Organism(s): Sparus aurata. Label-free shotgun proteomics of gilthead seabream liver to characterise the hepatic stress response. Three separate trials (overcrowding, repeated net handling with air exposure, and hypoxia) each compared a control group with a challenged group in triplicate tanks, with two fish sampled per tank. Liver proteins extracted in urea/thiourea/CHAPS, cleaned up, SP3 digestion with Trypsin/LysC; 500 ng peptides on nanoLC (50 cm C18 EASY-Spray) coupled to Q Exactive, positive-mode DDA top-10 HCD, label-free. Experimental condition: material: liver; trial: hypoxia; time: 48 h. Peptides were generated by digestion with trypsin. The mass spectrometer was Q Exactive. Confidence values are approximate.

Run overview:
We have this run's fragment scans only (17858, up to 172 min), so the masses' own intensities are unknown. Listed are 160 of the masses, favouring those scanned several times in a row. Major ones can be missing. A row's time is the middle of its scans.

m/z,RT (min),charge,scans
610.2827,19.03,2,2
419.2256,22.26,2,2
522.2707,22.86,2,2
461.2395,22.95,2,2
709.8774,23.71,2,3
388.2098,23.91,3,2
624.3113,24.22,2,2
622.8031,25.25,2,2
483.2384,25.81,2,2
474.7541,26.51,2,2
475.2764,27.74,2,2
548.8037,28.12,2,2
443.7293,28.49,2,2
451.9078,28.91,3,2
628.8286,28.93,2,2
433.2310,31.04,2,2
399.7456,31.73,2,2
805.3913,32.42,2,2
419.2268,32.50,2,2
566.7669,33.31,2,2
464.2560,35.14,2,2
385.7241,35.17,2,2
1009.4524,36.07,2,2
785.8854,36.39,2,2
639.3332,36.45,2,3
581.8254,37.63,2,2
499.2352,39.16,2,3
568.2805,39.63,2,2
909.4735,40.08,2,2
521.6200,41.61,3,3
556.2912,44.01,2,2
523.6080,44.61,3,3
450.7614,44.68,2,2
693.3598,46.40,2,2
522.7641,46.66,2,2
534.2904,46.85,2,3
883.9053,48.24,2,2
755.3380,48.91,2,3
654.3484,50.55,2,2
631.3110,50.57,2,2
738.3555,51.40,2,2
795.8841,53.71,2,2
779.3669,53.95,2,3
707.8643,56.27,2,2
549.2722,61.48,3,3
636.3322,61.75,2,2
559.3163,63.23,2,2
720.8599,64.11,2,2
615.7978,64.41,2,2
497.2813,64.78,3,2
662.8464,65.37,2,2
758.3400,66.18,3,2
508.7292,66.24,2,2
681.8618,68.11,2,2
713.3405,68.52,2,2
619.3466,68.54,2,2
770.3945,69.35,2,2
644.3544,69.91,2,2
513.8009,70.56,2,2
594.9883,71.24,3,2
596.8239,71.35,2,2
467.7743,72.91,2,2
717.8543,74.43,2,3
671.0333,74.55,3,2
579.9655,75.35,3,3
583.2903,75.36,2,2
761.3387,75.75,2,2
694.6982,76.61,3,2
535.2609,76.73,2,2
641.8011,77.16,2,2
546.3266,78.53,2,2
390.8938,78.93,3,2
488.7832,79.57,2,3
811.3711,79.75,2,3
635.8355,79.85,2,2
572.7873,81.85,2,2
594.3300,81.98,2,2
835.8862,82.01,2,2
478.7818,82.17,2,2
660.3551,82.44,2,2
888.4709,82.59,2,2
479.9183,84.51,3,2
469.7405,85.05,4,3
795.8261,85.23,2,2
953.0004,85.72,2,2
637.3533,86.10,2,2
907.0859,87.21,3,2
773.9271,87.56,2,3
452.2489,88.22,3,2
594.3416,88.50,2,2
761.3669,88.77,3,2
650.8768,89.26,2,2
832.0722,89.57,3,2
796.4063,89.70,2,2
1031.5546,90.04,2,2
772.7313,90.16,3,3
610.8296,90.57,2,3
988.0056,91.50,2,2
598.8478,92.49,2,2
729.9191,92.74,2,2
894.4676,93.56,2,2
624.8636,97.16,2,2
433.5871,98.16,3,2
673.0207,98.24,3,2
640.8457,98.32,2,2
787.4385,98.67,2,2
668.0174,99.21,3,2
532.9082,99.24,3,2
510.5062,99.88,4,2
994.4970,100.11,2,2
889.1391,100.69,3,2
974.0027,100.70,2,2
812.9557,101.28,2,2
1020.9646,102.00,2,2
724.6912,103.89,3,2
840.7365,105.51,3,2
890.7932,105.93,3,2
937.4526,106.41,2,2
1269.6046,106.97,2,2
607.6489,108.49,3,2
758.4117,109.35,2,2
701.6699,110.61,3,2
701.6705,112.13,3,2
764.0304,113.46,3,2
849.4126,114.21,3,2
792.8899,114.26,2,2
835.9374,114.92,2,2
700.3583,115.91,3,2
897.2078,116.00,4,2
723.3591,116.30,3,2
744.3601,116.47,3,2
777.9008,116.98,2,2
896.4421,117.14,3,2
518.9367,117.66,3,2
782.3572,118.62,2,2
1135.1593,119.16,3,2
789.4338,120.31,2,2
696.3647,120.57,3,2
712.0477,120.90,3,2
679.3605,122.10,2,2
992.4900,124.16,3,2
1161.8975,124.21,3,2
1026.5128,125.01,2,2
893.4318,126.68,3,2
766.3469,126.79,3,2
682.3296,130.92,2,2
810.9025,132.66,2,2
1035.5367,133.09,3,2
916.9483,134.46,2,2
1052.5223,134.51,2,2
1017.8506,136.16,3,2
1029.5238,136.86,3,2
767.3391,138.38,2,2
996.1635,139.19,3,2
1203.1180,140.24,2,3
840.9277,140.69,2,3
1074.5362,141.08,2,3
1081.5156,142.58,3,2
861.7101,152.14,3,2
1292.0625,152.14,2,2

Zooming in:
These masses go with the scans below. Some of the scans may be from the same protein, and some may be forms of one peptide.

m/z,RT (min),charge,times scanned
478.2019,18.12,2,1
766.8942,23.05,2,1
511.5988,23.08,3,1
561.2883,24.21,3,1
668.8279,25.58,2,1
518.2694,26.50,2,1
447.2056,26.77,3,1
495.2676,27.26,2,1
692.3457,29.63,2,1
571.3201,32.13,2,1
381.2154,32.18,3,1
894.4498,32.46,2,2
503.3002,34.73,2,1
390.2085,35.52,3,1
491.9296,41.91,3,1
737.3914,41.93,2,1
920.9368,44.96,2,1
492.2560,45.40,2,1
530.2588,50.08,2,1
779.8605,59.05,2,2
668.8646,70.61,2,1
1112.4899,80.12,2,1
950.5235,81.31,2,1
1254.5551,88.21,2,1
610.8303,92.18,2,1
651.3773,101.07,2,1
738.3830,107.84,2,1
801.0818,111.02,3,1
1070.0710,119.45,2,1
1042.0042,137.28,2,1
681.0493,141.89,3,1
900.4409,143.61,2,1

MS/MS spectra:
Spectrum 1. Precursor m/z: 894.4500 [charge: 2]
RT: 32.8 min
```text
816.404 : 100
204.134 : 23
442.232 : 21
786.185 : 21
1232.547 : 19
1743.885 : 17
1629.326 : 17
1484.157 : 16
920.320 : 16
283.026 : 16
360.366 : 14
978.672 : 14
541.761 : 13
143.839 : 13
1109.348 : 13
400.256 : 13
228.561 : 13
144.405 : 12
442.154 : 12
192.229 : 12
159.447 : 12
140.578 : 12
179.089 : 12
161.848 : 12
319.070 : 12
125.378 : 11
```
Best match: unknown

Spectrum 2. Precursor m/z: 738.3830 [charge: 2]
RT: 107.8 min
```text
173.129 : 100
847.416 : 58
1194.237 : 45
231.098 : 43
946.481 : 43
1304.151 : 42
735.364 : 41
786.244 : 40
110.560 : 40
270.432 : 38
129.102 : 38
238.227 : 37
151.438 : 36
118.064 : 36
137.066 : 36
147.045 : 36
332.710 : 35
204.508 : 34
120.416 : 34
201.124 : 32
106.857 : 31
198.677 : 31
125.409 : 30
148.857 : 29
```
Best match: SLTEVVNELTENK
ID confidence: 90%
Runners-up: none
Source protein: All-trans-retinol 13,14-reductase (RETSAT, A0A671VYE8)
Interpreted peaks: {"129.102": "y1-H2O", "173.129": "a2", "201.124": "b2", "847.416": "y7", "946.481": "y8"}

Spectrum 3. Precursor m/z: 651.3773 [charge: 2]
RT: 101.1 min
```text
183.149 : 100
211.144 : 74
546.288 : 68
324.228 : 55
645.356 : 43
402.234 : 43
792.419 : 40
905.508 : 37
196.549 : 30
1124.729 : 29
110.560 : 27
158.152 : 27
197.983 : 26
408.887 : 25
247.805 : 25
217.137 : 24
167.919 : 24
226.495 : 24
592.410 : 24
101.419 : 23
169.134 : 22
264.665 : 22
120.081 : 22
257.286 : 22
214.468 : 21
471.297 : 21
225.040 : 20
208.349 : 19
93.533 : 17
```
Best match: SVPLLFVGSPSAK
ID confidence: 90%
Runners-up: none
Source protein: All-trans-retinol 13,14-reductase (RETSAT, A0A671VYE8)
Interpreted peaks: {"120.081": "imm(F)", "324.228": "int. PLL", "402.234": "y4", "471.297": "int. PLLF", "546.288": "y6", "645.356": "y7", "792.419": "y8", "905.508": "y9"}

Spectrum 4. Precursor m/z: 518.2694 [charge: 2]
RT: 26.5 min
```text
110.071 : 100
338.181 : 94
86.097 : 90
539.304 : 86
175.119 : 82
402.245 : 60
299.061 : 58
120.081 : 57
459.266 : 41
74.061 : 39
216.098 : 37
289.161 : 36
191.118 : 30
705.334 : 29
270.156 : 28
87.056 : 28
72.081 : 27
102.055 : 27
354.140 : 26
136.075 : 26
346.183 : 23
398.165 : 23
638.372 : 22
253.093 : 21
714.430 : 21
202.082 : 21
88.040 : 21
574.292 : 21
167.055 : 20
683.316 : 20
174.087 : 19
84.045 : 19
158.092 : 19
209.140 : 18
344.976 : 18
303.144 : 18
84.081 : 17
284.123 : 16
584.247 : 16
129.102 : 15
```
Best match: (pyro)-QATNVHINR
ID confidence: 99%
Runners-up: none
Source protein: Fatty acid synthase (FASN, A0A671VHI6)
Interpreted peaks: {"72.081": "imm(V)", "74.061": "imm(T)", "84.045": "a1", "86.097": "imm(L/I)", "87.056": "imm(N)", "110.071": "imm(H)", "158.092": "y1-NH3", "175.119": "y1", "216.098": "int. TN", "270.156": "y4 2+", "284.123": "b3", "289.161": "y2", "398.165": "b4", "402.245": "y3", "539.304": "y4", "638.372": "y5"}
Apparently also in the isolation window: NSEMDIGNR, charge 2, m/z 518.23; its peaks: b2 202.082, y3 346.183, y4 459.266, y5 574.292, y6 705.334

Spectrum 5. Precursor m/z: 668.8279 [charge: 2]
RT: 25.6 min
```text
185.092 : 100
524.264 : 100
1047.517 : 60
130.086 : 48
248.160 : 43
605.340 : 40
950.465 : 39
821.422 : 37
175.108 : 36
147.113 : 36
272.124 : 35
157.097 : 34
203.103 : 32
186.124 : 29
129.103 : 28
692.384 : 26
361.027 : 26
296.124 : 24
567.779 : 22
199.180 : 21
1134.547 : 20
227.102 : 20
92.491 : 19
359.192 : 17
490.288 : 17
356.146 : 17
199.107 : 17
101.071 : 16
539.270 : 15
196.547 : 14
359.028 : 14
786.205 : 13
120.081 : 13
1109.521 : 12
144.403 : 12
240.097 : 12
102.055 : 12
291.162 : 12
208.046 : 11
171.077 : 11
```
Best match: TTSPEETTIETK
ID confidence: 99%
Runners-up: none
Source protein: Signal transducing adaptor molecule (SH3 domain and ITAM motif) 2 (STAM2, A0A671X2I0)
Interpreted peaks: {"102.055": "imm(E)", "129.103": "y1-H2O", "130.086": "y1-NH3", "147.113": "y1", "175.108": "a2", "185.092": "b2-H2O", "199.107": "int. PE-CO", "203.103": "b2", "227.102": "int. PE", "248.160": "y2", "272.124": "b3-H2O", "356.146": "int. PEE", "359.192": "y3-H2O", "490.288": "y4", "524.264": "y9 2+", "567.779": "y10 2+", "692.384": "y6", "821.422": "y7", "950.465": "y8", "1047.517": "y9", "1134.547": "y10"}

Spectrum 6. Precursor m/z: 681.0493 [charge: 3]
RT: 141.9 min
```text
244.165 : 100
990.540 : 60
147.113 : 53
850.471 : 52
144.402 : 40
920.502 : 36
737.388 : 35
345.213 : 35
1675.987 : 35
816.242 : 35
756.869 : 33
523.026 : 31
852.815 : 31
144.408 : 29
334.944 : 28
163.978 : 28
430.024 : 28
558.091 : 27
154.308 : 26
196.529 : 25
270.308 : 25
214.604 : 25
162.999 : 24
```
Best match: ASLLASHGIASLALDYLTPK
ID confidence: 90%
Runners-up: none
Source protein: Peroxisomal succinyl-coenzyme A thioesterase-like (LOC115586658, A0A671YKR2)
Interpreted peaks: {"147.113": "y1", "244.165": "y2", "345.213": "y3", "737.388": "b8", "850.471": "b9", "920.502": "y8", "990.540": "b11-H2O"}

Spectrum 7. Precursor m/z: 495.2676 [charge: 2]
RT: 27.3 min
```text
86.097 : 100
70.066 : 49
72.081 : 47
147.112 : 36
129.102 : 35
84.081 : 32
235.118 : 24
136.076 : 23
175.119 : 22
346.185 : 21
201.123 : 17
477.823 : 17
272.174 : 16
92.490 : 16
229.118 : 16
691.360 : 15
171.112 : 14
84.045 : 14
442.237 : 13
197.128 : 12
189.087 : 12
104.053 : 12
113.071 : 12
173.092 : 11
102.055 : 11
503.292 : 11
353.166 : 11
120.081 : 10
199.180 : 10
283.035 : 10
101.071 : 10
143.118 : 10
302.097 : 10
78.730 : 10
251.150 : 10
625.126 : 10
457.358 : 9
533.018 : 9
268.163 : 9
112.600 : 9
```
Best match: unassigned

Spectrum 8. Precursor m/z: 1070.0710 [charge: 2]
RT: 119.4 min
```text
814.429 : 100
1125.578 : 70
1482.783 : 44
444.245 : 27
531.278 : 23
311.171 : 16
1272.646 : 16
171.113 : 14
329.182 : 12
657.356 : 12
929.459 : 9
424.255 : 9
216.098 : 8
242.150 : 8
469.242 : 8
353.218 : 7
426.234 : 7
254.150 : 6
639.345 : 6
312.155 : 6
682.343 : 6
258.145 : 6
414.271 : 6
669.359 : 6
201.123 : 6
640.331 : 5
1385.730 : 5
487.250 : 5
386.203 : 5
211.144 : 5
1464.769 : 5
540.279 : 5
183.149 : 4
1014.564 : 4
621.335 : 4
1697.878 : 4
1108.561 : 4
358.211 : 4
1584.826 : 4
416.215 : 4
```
Best match: AVASLNTPLFPVDPSVSPAEK
ID confidence: 99%
Runners-up: none
Source protein: Epoxide hydrolase 2, cytoplasmic (LOC115577027, A0A671Z0Y3)
Interpreted peaks: {"171.113": "b2", "183.149": "int. PL-CO", "201.123": "int. SL", "211.144": "int. PL", "216.098": "int. NT", "242.150": "b3", "258.145": "y2-H2O", "311.171": "b4-H2O", "312.155": "int. PVD", "329.182": "b4", "358.211": "int. PLF", "386.203": "int. ASLN", "416.215": "int. SLNT", "424.255": "b5-H2O", "426.234": "y4-H2O", "444.245": "y4", "531.278": "y5", "639.345": "b7-H2O", "640.331": "b7-NH3", "657.356": "b7", "669.359": "int. PLFPVD", "814.429": "y8", "929.459": "y9", "1014.564": "b10", "1108.561": "y11-NH3", "1125.578": "y11", "1272.646": "y12", "1385.730": "y13", "1464.769": "y14-H2O", "1482.783": "y14", "1697.878": "y16"}

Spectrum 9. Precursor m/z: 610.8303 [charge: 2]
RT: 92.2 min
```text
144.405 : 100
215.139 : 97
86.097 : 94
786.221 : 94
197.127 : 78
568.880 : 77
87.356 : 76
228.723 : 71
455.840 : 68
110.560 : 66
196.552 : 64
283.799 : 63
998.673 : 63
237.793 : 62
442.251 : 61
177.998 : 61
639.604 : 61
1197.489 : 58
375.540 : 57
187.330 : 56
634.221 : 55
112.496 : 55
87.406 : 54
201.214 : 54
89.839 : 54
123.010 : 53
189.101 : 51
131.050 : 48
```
Best match: unidentified

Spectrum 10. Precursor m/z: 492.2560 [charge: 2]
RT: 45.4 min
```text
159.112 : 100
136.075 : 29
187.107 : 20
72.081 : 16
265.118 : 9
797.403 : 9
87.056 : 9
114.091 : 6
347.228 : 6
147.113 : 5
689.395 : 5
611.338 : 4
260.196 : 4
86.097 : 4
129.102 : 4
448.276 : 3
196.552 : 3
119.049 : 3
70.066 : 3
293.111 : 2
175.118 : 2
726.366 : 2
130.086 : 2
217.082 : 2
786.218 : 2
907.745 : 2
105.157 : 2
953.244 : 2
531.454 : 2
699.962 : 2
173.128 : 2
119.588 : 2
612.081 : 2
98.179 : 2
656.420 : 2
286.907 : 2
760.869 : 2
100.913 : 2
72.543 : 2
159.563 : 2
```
Best match: SVADYTSLK
ID confidence: 99%
Runners-up: none
Source protein: Dehydrogenase/reductase (SDR family) member 1 (DHRS1, A0A671XF69)
Interpreted peaks: {"72.081": "imm(V)", "86.097": "imm(L/I)", "129.102": "y1-H2O", "130.086": "y1-NH3", "136.075": "imm(Y)", "147.113": "y1", "159.112": "a2", "187.107": "b2", "260.196": "y2", "265.118": "int. YT", "347.228": "y3", "448.276": "y4", "611.338": "y5", "726.366": "y6", "797.403": "y7"}

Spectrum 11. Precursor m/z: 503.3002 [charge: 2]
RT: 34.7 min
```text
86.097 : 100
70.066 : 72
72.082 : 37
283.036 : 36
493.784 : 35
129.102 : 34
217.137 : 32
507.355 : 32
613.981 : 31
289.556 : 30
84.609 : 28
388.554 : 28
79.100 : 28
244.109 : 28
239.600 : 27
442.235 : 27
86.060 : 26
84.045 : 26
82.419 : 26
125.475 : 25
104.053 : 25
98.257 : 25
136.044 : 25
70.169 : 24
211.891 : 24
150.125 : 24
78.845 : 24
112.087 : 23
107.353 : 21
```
Best match: KHVKAHSAK
ID confidence: 50%
Runners-up: none
Source protein: Zinc finger protein GLIS1-like (LOC115571927, A0A671WG99), if the peptide is right
Interpreted peaks: {"72.082": "imm(V)", "129.102": "y1-H2O", "442.235": "y4"}

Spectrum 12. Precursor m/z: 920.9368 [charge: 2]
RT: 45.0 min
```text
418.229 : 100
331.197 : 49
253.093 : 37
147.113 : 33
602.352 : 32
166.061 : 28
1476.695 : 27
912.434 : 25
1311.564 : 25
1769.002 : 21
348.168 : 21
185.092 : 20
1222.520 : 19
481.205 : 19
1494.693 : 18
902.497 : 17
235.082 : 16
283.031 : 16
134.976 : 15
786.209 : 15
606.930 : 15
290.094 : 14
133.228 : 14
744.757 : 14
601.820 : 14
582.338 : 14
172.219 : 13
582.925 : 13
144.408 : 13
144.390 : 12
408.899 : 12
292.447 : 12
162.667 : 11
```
Best match: no peptide assigned

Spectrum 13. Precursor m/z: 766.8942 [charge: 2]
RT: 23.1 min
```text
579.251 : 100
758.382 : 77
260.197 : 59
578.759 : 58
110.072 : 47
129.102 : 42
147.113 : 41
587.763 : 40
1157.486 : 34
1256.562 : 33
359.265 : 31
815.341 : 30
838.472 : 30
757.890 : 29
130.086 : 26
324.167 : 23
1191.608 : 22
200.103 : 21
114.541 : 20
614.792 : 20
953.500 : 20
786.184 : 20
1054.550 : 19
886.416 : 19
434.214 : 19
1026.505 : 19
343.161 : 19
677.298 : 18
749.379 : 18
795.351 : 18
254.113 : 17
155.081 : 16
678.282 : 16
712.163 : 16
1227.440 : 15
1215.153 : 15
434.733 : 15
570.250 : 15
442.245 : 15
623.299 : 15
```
Best match: QAAAHTDHVQDVLK
ID confidence: 99%
Runners-up: none
Source protein: MICOS complex subunit MIC60 (IMMT, A0A671VUM2)
Interpreted peaks: {"110.072": "imm(H)", "129.102": "y1-H2O", "130.086": "y1-NH3", "147.113": "y1", "200.103": "b2", "254.113": "b3-NH3", "260.197": "y2", "324.167": "b4-H2O", "343.161": "int. VQD", "359.265": "y3", "578.759": "b11-H2O 2+", "579.251": "b11-NH3 2+", "587.763": "b11 2+", "677.298": "b7-H2O", "678.282": "b7-NH3", "757.890": "precursor-H2O 2+", "758.382": "precursor-NH3 2+", "815.341": "b8-NH3", "838.472": "y7", "953.500": "y8", "1054.550": "y9", "1157.486": "b11-NH3", "1191.608": "y10", "1256.562": "b12-NH3"}

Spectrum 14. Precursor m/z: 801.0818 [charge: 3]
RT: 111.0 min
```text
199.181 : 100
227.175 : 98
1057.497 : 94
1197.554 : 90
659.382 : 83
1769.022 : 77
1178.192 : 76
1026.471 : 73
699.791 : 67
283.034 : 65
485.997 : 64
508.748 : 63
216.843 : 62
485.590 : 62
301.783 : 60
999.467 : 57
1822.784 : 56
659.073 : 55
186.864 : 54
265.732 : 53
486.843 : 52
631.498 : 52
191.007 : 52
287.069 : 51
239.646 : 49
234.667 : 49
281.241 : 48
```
Best match: no reliable match

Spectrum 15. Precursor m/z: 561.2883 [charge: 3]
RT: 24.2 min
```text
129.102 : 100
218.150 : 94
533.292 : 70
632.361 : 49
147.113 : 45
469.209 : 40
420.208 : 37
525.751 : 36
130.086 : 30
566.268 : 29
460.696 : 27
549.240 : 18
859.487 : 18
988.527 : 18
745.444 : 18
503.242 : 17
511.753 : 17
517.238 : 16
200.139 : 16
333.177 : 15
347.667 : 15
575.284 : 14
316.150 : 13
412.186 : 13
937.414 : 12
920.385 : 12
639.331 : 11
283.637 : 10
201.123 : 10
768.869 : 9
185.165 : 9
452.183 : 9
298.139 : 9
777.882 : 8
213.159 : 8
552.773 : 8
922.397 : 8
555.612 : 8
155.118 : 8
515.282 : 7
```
Best match: KADNHQENLVLSDAK
ID confidence: 99%
Runners-up: none
Source protein: Endoplasmic reticulum resident protein 27 (erp27, A0A671YHN1)
Interpreted peaks: {"129.102": "y1-H2O", "130.086": "y1-NH3", "147.113": "y1", "185.165": "int. LV-CO", "200.139": "b2", "201.123": "y2-NH3", "213.159": "int. LV", "218.150": "y2", "283.637": "b5 2+", "298.139": "b3-NH3", "316.150": "y3-NH3", "333.177": "y3", "347.667": "b6 2+", "412.186": "b7 2+", "420.208": "y4", "460.696": "b8-NH3 2+", "469.209": "b8 2+", "515.282": "y5-H2O", "517.238": "b9-NH3 2+", "525.751": "b9 2+", "533.292": "y5", "549.240": "b5-NH3", "555.612": "precursor-NH3 3+", "566.268": "b5", "575.284": "b10 2+", "632.361": "y6", "745.444": "y7", "768.869": "y14-NH3 2+", "859.487": "y8", "920.385": "b8-NH3", "937.414": "b8", "988.527": "y9"}

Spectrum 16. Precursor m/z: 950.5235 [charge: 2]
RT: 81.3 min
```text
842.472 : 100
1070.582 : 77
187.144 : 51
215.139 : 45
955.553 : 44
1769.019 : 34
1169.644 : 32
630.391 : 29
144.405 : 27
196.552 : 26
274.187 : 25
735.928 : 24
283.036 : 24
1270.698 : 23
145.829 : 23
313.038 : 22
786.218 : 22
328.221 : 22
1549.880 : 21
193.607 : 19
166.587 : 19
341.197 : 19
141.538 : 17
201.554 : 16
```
Best match: no reliable match

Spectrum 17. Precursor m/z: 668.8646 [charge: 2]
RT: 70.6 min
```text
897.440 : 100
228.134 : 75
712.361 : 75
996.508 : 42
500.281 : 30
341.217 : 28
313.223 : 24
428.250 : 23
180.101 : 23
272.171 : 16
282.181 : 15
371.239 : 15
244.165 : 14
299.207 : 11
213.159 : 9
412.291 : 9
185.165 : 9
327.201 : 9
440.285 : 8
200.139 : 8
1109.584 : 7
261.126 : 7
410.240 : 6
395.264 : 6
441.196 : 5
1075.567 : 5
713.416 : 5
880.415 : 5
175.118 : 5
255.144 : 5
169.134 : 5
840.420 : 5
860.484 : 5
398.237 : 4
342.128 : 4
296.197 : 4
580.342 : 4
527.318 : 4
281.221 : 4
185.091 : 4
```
Best match: GGLLVGQPDEVPR
ID confidence: 99%
Runners-up: none
Source protein: Epoxide hydrolase 2, cytoplasmic (LOC115577027, A0A671Z0Y3)
Interpreted peaks: {"175.118": "y1", "185.165": "int. LV-CO", "200.139": "a3", "213.159": "int. LV", "228.134": "b3", "255.144": "y2-NH3", "272.171": "y2", "313.223": "a4", "341.217": "b4", "342.128": "int. PDE", "371.239": "y3", "398.237": "int. LVGQ", "412.291": "a5", "440.285": "b5", "441.196": "int. PDEV", "500.281": "y4", "712.361": "y6", "840.420": "y7", "880.415": "y8-NH3", "897.440": "y8", "996.508": "y9", "1109.584": "y10"}

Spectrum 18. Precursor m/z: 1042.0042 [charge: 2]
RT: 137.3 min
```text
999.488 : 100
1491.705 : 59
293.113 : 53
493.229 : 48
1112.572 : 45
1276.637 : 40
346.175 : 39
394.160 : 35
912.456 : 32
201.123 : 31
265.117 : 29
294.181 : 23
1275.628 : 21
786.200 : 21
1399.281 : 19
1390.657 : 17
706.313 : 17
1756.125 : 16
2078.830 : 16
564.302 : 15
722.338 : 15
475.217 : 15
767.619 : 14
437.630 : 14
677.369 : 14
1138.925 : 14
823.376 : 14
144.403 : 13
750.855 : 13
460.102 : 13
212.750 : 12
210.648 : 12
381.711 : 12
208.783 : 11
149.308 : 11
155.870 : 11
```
Best match: VTYEVTDYISGGGFSNVFK
ID confidence: 99%
Runners-up: none
Source protein: Tripeptidyl-peptidase 1 (TPP1, A0A671XNG4)
Interpreted peaks: {"201.123": "b2", "265.117": "int. TY", "293.113": "int. YE", "294.181": "y2", "346.175": "b3-H2O", "394.160": "int. TYE", "475.217": "b4-H2O", "493.229": "b4", "912.456": "y9", "999.488": "y10", "1112.572": "y11", "1275.628": "y12", "1390.657": "y13", "1491.705": "y14"}

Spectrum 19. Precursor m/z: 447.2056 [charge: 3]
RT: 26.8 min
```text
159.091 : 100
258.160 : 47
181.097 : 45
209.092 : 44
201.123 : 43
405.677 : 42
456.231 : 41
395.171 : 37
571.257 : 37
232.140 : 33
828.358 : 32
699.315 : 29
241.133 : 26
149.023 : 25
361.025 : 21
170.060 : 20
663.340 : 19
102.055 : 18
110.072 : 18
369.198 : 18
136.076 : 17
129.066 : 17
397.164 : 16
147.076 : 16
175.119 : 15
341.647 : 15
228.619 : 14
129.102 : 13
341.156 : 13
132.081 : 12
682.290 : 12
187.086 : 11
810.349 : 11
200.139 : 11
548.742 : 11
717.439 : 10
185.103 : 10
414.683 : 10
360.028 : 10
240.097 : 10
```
Best match: EPWVEQDSHGR
ID confidence: 99%
Runners-up: none
Source protein: 4-hydroxyphenylpyruvate dioxygenase (hpda, A0A671TRB6)
Interpreted peaks: {"102.055": "a1", "110.072": "imm(H)", "159.091": "imm(W)", "175.119": "y1", "185.103": "y3 2+", "209.092": "b2-H2O", "228.619": "y4 2+", "232.140": "y2", "341.156": "y6-H2O 2+", "341.647": "y6-NH3 2+", "369.198": "y3", "395.171": "b3-H2O", "405.677": "y7-H2O 2+", "414.683": "y7 2+", "456.231": "y4", "548.742": "y9-NH3 2+", "571.257": "y5", "682.290": "y6-NH3", "699.315": "y6", "810.349": "y7-H2O", "828.358": "y7"}

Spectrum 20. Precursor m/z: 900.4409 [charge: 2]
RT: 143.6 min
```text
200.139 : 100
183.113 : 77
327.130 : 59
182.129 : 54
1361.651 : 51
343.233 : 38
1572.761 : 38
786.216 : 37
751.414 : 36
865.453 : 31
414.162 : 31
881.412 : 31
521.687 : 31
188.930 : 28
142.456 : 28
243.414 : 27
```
Best match: QVPNDSFFNFFNPVK
ID confidence: 90%
Runners-up: none
Source protein: Nucleosome assembly protein 1-like 4a (nap1l4a, A0A671XFZ9)
Interpreted peaks: {"200.139": "a2", "327.130": "int. PND", "343.233": "y3", "414.162": "int. PNDS", "751.414": "y6", "865.453": "y7", "1361.651": "y11"}

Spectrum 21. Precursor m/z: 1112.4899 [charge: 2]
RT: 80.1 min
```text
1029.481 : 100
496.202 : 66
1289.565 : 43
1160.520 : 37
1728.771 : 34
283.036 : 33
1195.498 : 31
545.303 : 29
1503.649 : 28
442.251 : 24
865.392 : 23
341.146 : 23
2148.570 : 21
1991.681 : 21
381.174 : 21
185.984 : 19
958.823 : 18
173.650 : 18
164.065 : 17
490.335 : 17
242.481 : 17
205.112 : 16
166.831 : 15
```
Best match: DPGPEPQDVEMPEEEAANAAK
ID confidence: 90%
Runners-up: none
Source protein: 26S proteasome non-ATPase regulatory subunit 3 (PSMD3, A0A671WHM3)
Interpreted peaks: {"341.146": "int. PQD", "381.174": "int. PGPE", "496.202": "b5", "545.303": "y6", "1029.481": "y10", "1160.520": "y11", "1195.498": "b11", "1289.565": "y12", "1503.649": "y14", "1728.771": "y16"}

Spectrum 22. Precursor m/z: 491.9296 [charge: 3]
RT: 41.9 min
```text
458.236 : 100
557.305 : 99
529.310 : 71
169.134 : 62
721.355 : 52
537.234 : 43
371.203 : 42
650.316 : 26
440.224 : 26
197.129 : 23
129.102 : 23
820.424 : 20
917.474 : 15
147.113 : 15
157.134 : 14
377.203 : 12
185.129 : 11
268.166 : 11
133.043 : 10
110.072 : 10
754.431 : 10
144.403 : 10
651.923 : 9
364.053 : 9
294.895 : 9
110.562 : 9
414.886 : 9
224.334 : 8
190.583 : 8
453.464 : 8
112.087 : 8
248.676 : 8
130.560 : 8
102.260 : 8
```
Best match: RVDSVPVAIC(cam)TEK
ID confidence: 99%
Runners-up: none
Source protein: Endoplasmic reticulum resident protein 27 (erp27, A0A671YHN1)
Interpreted peaks: {"112.087": "imm(R-NH3)", "129.102": "y1-H2O", "133.043": "imm(C(cam))", "147.113": "y1", "157.134": "int. AI-CO", "169.134": "int. VP-CO", "185.129": "int. AI", "197.129": "int. VP", "268.166": "int. PVA", "371.203": "b3", "377.203": "y3", "440.224": "b4-H2O", "458.236": "b4", "529.310": "a5", "537.234": "y4", "557.305": "b5", "650.316": "y5", "721.355": "y6", "820.424": "y7", "917.474": "y8"}

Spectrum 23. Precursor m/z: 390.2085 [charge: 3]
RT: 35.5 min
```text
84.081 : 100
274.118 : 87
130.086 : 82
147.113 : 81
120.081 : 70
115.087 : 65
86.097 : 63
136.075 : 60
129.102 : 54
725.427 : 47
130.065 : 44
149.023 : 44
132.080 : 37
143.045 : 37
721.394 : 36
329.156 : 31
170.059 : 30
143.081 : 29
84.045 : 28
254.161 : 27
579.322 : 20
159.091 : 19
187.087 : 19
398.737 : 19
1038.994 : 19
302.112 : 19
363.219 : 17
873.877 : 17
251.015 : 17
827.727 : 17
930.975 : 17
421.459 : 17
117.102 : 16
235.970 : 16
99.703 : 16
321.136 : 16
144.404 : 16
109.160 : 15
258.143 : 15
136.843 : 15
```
Best match: DWAAPRPVEK
ID confidence: 90%
Runners-up: none
Source protein: Aldehyde dehydrogenase (aldh3a2b, A0A671W9Z7)
Interpreted peaks: {"84.045": "imm(E-H2O)", "84.081": "imm(K-NH3)", "129.102": "y1-H2O", "130.086": "y1-NH3", "147.113": "y1", "159.091": "imm(W)", "258.143": "y2-H2O", "274.118": "a2", "302.112": "b2", "363.219": "y6 2+", "398.737": "y7 2+", "579.322": "int. PRPVE", "725.427": "y6"}

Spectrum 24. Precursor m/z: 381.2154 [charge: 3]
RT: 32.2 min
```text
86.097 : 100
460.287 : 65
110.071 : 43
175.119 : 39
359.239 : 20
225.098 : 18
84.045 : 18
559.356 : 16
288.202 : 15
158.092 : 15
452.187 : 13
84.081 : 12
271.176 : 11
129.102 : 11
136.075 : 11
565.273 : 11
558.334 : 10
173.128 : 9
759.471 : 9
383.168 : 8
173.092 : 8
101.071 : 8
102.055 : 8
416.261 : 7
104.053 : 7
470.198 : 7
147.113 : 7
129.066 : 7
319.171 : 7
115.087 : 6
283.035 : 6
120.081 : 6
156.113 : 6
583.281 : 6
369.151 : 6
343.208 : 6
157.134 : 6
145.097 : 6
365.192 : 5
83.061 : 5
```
Best match: TGSHSLVTALR
ID confidence: 99%
Runners-up: none
Source protein: Chromosome 11 open reading frame 54 (C11orf54, A0A671U1P1)
Interpreted peaks: {"86.097": "imm(L/I)", "110.071": "imm(H)", "145.097": "int. TA-CO", "158.092": "y1-NH3", "173.092": "int. TA", "175.119": "y1", "225.098": "int. SH", "271.176": "y2-NH3", "288.202": "y2", "359.239": "y3", "369.151": "int. GSHS", "383.168": "b4", "452.187": "b5-H2O", "460.287": "y4", "470.198": "b5", "559.356": "y5", "565.273": "b6-H2O", "583.281": "b6", "759.471": "y7"}

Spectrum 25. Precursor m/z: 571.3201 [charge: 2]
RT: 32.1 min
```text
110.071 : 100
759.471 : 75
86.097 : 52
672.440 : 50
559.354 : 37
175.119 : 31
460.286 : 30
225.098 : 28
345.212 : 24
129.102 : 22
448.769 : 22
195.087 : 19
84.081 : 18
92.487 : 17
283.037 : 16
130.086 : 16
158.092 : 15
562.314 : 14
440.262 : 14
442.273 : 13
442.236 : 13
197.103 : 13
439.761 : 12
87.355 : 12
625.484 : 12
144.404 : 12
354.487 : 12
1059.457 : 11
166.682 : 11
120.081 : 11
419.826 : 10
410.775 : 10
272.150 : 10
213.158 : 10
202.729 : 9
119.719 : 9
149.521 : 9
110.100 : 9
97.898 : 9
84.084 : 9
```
Same neutral mass as scan 24, at another charge and at about the same time. The peaks in common include scan 24's y1, y4, y5 and y7.
Best match: TGSHSLVTALR
ID confidence: 99%
Runners-up: none
Source protein: Chromosome 11 open reading frame 54 (C11orf54, A0A671U1P1)
Interpreted peaks: {"86.097": "imm(L/I)", "110.071": "imm(H)", "158.092": "y1-NH3", "175.119": "y1", "197.103": "int. SH-CO", "213.158": "int. LV", "225.098": "int. SH", "439.761": "y8-H2O 2+", "440.262": "y8-H2O 2+ M+1", "442.273": "y4-H2O", "448.769": "y8 2+", "460.286": "y4", "559.354": "y5", "562.314": "precursor-H2O 2+", "672.440": "y6", "759.471": "y7"}

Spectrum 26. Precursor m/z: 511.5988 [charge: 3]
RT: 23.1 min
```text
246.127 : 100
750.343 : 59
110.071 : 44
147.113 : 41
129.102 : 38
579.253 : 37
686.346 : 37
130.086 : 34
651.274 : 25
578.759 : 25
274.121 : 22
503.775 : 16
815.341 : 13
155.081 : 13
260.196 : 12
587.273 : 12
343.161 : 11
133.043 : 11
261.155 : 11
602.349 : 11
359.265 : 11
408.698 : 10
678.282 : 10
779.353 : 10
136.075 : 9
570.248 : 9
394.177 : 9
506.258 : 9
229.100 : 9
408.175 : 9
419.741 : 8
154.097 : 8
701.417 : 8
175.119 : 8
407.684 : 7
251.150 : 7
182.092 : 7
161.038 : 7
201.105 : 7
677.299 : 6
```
Same neutral mass as scan 13, in a different charge state and at about the same time. Shared peaks include that scan's y1, y2 and y3.
Best match: QAAAHTDHVQDVLK
ID confidence: 90%
Runners-up: none
Source protein: MICOS complex subunit MIC60 (IMMT, A0A671VUM2)
Interpreted peaks: {"110.071": "imm(H)", "129.102": "y1-H2O", "130.086": "y1-NH3", "147.113": "y1", "182.092": "b2-H2O", "260.196": "y2", "343.161": "int. VQD", "359.265": "y3", "407.684": "b8-H2O 2+", "408.175": "b8-NH3 2+", "419.741": "y7 2+", "578.759": "b11-H2O 2+", "579.253": "b11-NH3 2+", "602.349": "y5", "677.299": "b7-H2O", "678.282": "b7-NH3", "701.417": "y6", "815.341": "b8-NH3"}

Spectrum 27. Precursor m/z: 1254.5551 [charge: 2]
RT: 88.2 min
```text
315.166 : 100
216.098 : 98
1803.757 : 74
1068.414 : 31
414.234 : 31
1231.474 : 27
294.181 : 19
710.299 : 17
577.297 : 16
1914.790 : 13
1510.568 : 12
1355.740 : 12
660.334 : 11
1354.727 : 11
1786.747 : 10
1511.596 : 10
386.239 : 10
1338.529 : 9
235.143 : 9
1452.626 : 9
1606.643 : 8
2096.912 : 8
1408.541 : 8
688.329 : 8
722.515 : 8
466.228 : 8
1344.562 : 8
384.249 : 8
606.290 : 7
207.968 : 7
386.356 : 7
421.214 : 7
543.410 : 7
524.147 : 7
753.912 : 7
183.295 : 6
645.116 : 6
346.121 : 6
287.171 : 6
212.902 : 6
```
Best match: TNVVYQPTSSSLYGGEDEDGDFK
ID confidence: 99%
Runners-up: none
Source protein: Junctional adhesion molecule A (f11r.1, A0A671YGY1)
Interpreted peaks: {"216.098": "b2", "287.171": "a3", "294.181": "y2", "315.166": "b3", "386.239": "a4", "414.234": "b4", "466.228": "y4", "577.297": "b5", "688.329": "b6-NH3", "710.299": "y6", "1068.414": "y10", "1231.474": "y11", "1344.562": "y12", "1803.757": "y17", "1914.790": "y18-NH3"}

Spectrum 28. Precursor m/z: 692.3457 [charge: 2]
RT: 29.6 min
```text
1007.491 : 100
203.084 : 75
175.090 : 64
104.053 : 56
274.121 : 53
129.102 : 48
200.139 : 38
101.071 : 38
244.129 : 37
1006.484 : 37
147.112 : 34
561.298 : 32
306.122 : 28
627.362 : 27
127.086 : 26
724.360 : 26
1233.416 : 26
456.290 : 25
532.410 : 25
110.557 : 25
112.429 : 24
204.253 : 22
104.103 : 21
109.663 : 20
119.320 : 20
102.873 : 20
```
Best match: unknown

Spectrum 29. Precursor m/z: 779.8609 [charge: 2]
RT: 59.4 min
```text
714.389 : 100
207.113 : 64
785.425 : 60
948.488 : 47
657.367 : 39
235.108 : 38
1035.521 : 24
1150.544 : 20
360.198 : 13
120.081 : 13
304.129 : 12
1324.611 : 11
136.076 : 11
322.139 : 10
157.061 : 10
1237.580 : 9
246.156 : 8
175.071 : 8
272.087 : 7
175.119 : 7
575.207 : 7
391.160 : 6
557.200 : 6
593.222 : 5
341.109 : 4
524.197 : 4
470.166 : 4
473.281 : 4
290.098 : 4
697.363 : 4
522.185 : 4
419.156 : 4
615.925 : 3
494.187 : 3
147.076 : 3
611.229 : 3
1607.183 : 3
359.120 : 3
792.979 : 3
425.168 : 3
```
Best match: SFSSN(deam)SYAGPSINAR
ID confidence: 99%
Runners-up: none
Source protein: Cytoskeletal type II keratin 8 (A0A1S6JYS2)
Interpreted peaks: {"120.081": "imm(F)", "136.076": "imm(Y)", "147.076": "int. SS-CO", "157.061": "int. SS-H2O", "175.071": "int. SS", "175.119": "y1", "207.113": "a2", "235.108": "b2", "246.156": "y2", "272.087": "int. SSN(deam)-H2O", "290.098": "int. SSN(deam)", "304.129": "b3-H2O", "322.139": "b3", "360.198": "y3", "391.160": "b4-H2O", "473.281": "y4", "524.197": "b5", "593.222": "b6-H2O", "611.229": "b6", "657.367": "y6", "697.363": "y7-NH3", "714.389": "y7", "785.425": "y8", "948.488": "y9", "1035.521": "y10", "1150.544": "y11", "1237.580": "y12", "1324.611": "y13"}

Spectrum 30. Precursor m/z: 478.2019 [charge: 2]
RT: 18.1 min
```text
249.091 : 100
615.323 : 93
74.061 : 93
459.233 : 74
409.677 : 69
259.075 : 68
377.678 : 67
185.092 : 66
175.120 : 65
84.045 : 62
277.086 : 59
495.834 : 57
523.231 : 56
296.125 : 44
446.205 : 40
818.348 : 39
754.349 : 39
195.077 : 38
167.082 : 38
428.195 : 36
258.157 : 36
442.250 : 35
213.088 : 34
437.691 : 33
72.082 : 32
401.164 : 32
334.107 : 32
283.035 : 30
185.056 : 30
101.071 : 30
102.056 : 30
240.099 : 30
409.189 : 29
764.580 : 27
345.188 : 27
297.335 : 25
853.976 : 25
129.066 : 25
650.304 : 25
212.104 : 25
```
Best match: M(ox)EGVNSM(ox)R
ID confidence: 99%
Runners-up: none
Source protein: Aldehyde dehydrogenase (aldh3a2b, A0A671W9Z7)
Interpreted peaks: {"72.082": "imm(V)", "84.045": "imm(E-H2O)", "102.056": "imm(E)", "175.120": "y1", "213.088": "b2-CH4SO", "249.091": "a2", "258.157": "y2-CH4SO", "259.075": "b2-H2O", "277.086": "b2", "334.107": "b3", "345.188": "y3-CH4SO", "409.189": "y3", "446.205": "precursor-CH4SO 2+", "459.233": "y4-CH4SO", "523.231": "y4", "615.323": "y6-CH4SO"}

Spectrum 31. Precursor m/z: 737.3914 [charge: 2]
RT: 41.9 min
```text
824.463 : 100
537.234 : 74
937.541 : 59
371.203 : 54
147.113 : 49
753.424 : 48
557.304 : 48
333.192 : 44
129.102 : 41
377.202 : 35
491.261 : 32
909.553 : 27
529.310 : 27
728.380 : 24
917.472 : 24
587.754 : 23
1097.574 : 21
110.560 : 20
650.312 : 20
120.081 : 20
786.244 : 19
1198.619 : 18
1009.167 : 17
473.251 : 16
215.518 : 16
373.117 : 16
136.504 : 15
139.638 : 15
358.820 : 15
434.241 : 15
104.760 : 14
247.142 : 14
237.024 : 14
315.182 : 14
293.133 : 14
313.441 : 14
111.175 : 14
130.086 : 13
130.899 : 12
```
Same neutral mass as scan 22, in a different charge state and at about the same time. Shared peaks include that scan's b3, b5, y1, y3, y4, y5 and y8.
Best match: RVDSVPVAIC(cam)TEK
ID confidence: 99%
Runners-up: none
Source protein: Endoplasmic reticulum resident protein 27 (erp27, A0A671YHN1)
Interpreted peaks: {"129.102": "y1-H2O", "130.086": "y1-NH3", "147.113": "y1", "371.203": "b3", "377.202": "y3", "529.310": "a5", "537.234": "y4", "557.304": "b5", "650.312": "y5", "728.380": "precursor-H2O 2+", "753.424": "b7", "824.463": "b8", "909.553": "a9", "917.472": "y8", "937.541": "b9", "1097.574": "b10", "1198.619": "b11"}

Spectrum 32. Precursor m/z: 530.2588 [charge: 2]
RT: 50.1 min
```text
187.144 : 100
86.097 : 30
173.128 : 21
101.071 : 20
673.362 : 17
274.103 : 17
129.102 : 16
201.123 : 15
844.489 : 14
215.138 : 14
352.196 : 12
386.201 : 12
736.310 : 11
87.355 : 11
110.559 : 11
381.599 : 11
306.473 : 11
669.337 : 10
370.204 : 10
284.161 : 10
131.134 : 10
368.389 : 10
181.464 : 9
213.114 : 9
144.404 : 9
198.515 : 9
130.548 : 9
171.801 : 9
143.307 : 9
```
Best match: KFTEYSER
ID confidence: 50%
Runners-up: none
Source protein: RING-type E3 ubiquitin transferase (PDZRN3, A0A671XH65), if the peptide is right
Interpreted peaks: {"669.337": "b5"}

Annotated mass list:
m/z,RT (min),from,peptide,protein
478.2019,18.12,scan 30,M(ox)EGVNSM(ox)R,aldh3a2b
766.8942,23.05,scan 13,QAAAHTDHVQDVLK,IMMT
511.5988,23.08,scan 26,QAAAHTDHVQDVLK,IMMT
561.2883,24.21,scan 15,KADNHQENLVLSDAK,erp27
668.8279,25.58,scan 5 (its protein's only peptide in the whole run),TTSPEETTIETK,STAM2 (rests on one peptide)
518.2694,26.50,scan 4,(pyro)-QATNVHINR,FASN
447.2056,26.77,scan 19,EPWVEQDSHGR,hpda
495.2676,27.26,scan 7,unknown,-
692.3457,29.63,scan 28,unknown,-
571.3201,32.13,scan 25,TGSHSLVTALR,C11orf54
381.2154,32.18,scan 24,TGSHSLVTALR,C11orf54
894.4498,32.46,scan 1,unknown,-
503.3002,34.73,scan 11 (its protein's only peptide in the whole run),KHVKAHSAK (only a guess),"Zinc finger protein GLIS1-like (A0A671WG99), if the peptide is right (rests on one peptide)"
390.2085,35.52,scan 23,DWAAPRPVEK,aldh3a2b
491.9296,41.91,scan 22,RVDSVPVAIC(cam)TEK,erp27
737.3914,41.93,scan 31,RVDSVPVAIC(cam)TEK,erp27
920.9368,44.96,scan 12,unknown,-
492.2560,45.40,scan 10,SVADYTSLK,DHRS1
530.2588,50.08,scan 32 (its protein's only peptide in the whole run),KFTEYSER (uncertain),"PDZRN3, if the peptide is right (rests on one peptide)"
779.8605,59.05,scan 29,SFSSN(deam)SYAGPSINAR,Cytoskeletal type II keratin 8 (A0A1S6JYS2)
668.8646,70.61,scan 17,GGLLVGQPDEVPR,"Epoxide hydrolase 2, cytoplasmic (A0A671Z0Y3)"
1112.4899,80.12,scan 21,DPGPEPQDVEMPEEEAANAAK,PSMD3
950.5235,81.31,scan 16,unknown,-
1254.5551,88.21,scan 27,TNVVYQPTSSSLYGGEDEDGDFK,f11r.1
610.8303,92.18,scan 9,unknown,-
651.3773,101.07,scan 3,SVPLLFVGSPSAK,RETSAT
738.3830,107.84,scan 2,SLTEVVNELTENK,RETSAT
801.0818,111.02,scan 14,unknown,-
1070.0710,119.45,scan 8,AVASLNTPLFPVDPSVSPAEK,"Epoxide hydrolase 2, cytoplasmic (A0A671Z0Y3)"
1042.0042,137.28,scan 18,VTYEVTDYISGGGFSNVFK,TPP1
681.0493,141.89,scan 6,ASLLASHGIASLALDYLTPK,Peroxisomal succinyl-coenzyme A thioesterase-like (A0A671YKR2)
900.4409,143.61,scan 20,QVPNDSFFNFFNPVK,nap1l4a

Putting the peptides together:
- Scans 2 and 3: 2 peptides of All-trans-retinol 13,14-reductase (RETSAT, A0A671VYE8). These scans cover residues 237-249 and 430-442 of its 610 residues.
- Scans 8 and 17: 2 peptides of Epoxide hydrolase 2, cytoplasmic (LOC115577027, A0A671Z0Y3). These scans cover residues 353-373 and 429-441 of its 561 residues.
- Scans 15, 22 and 31: 2 peptides of Endoplasmic reticulum resident protein 27 (erp27, A0A671YHN1). These scans cover residues 64-76 and 94-108 of its 254 residues.
- Scans 23 and 30: 2 peptides of Aldehyde dehydrogenase (aldh3a2b, A0A671W9Z7). These scans cover residues 80-89 and 435-442 of its 507 residues.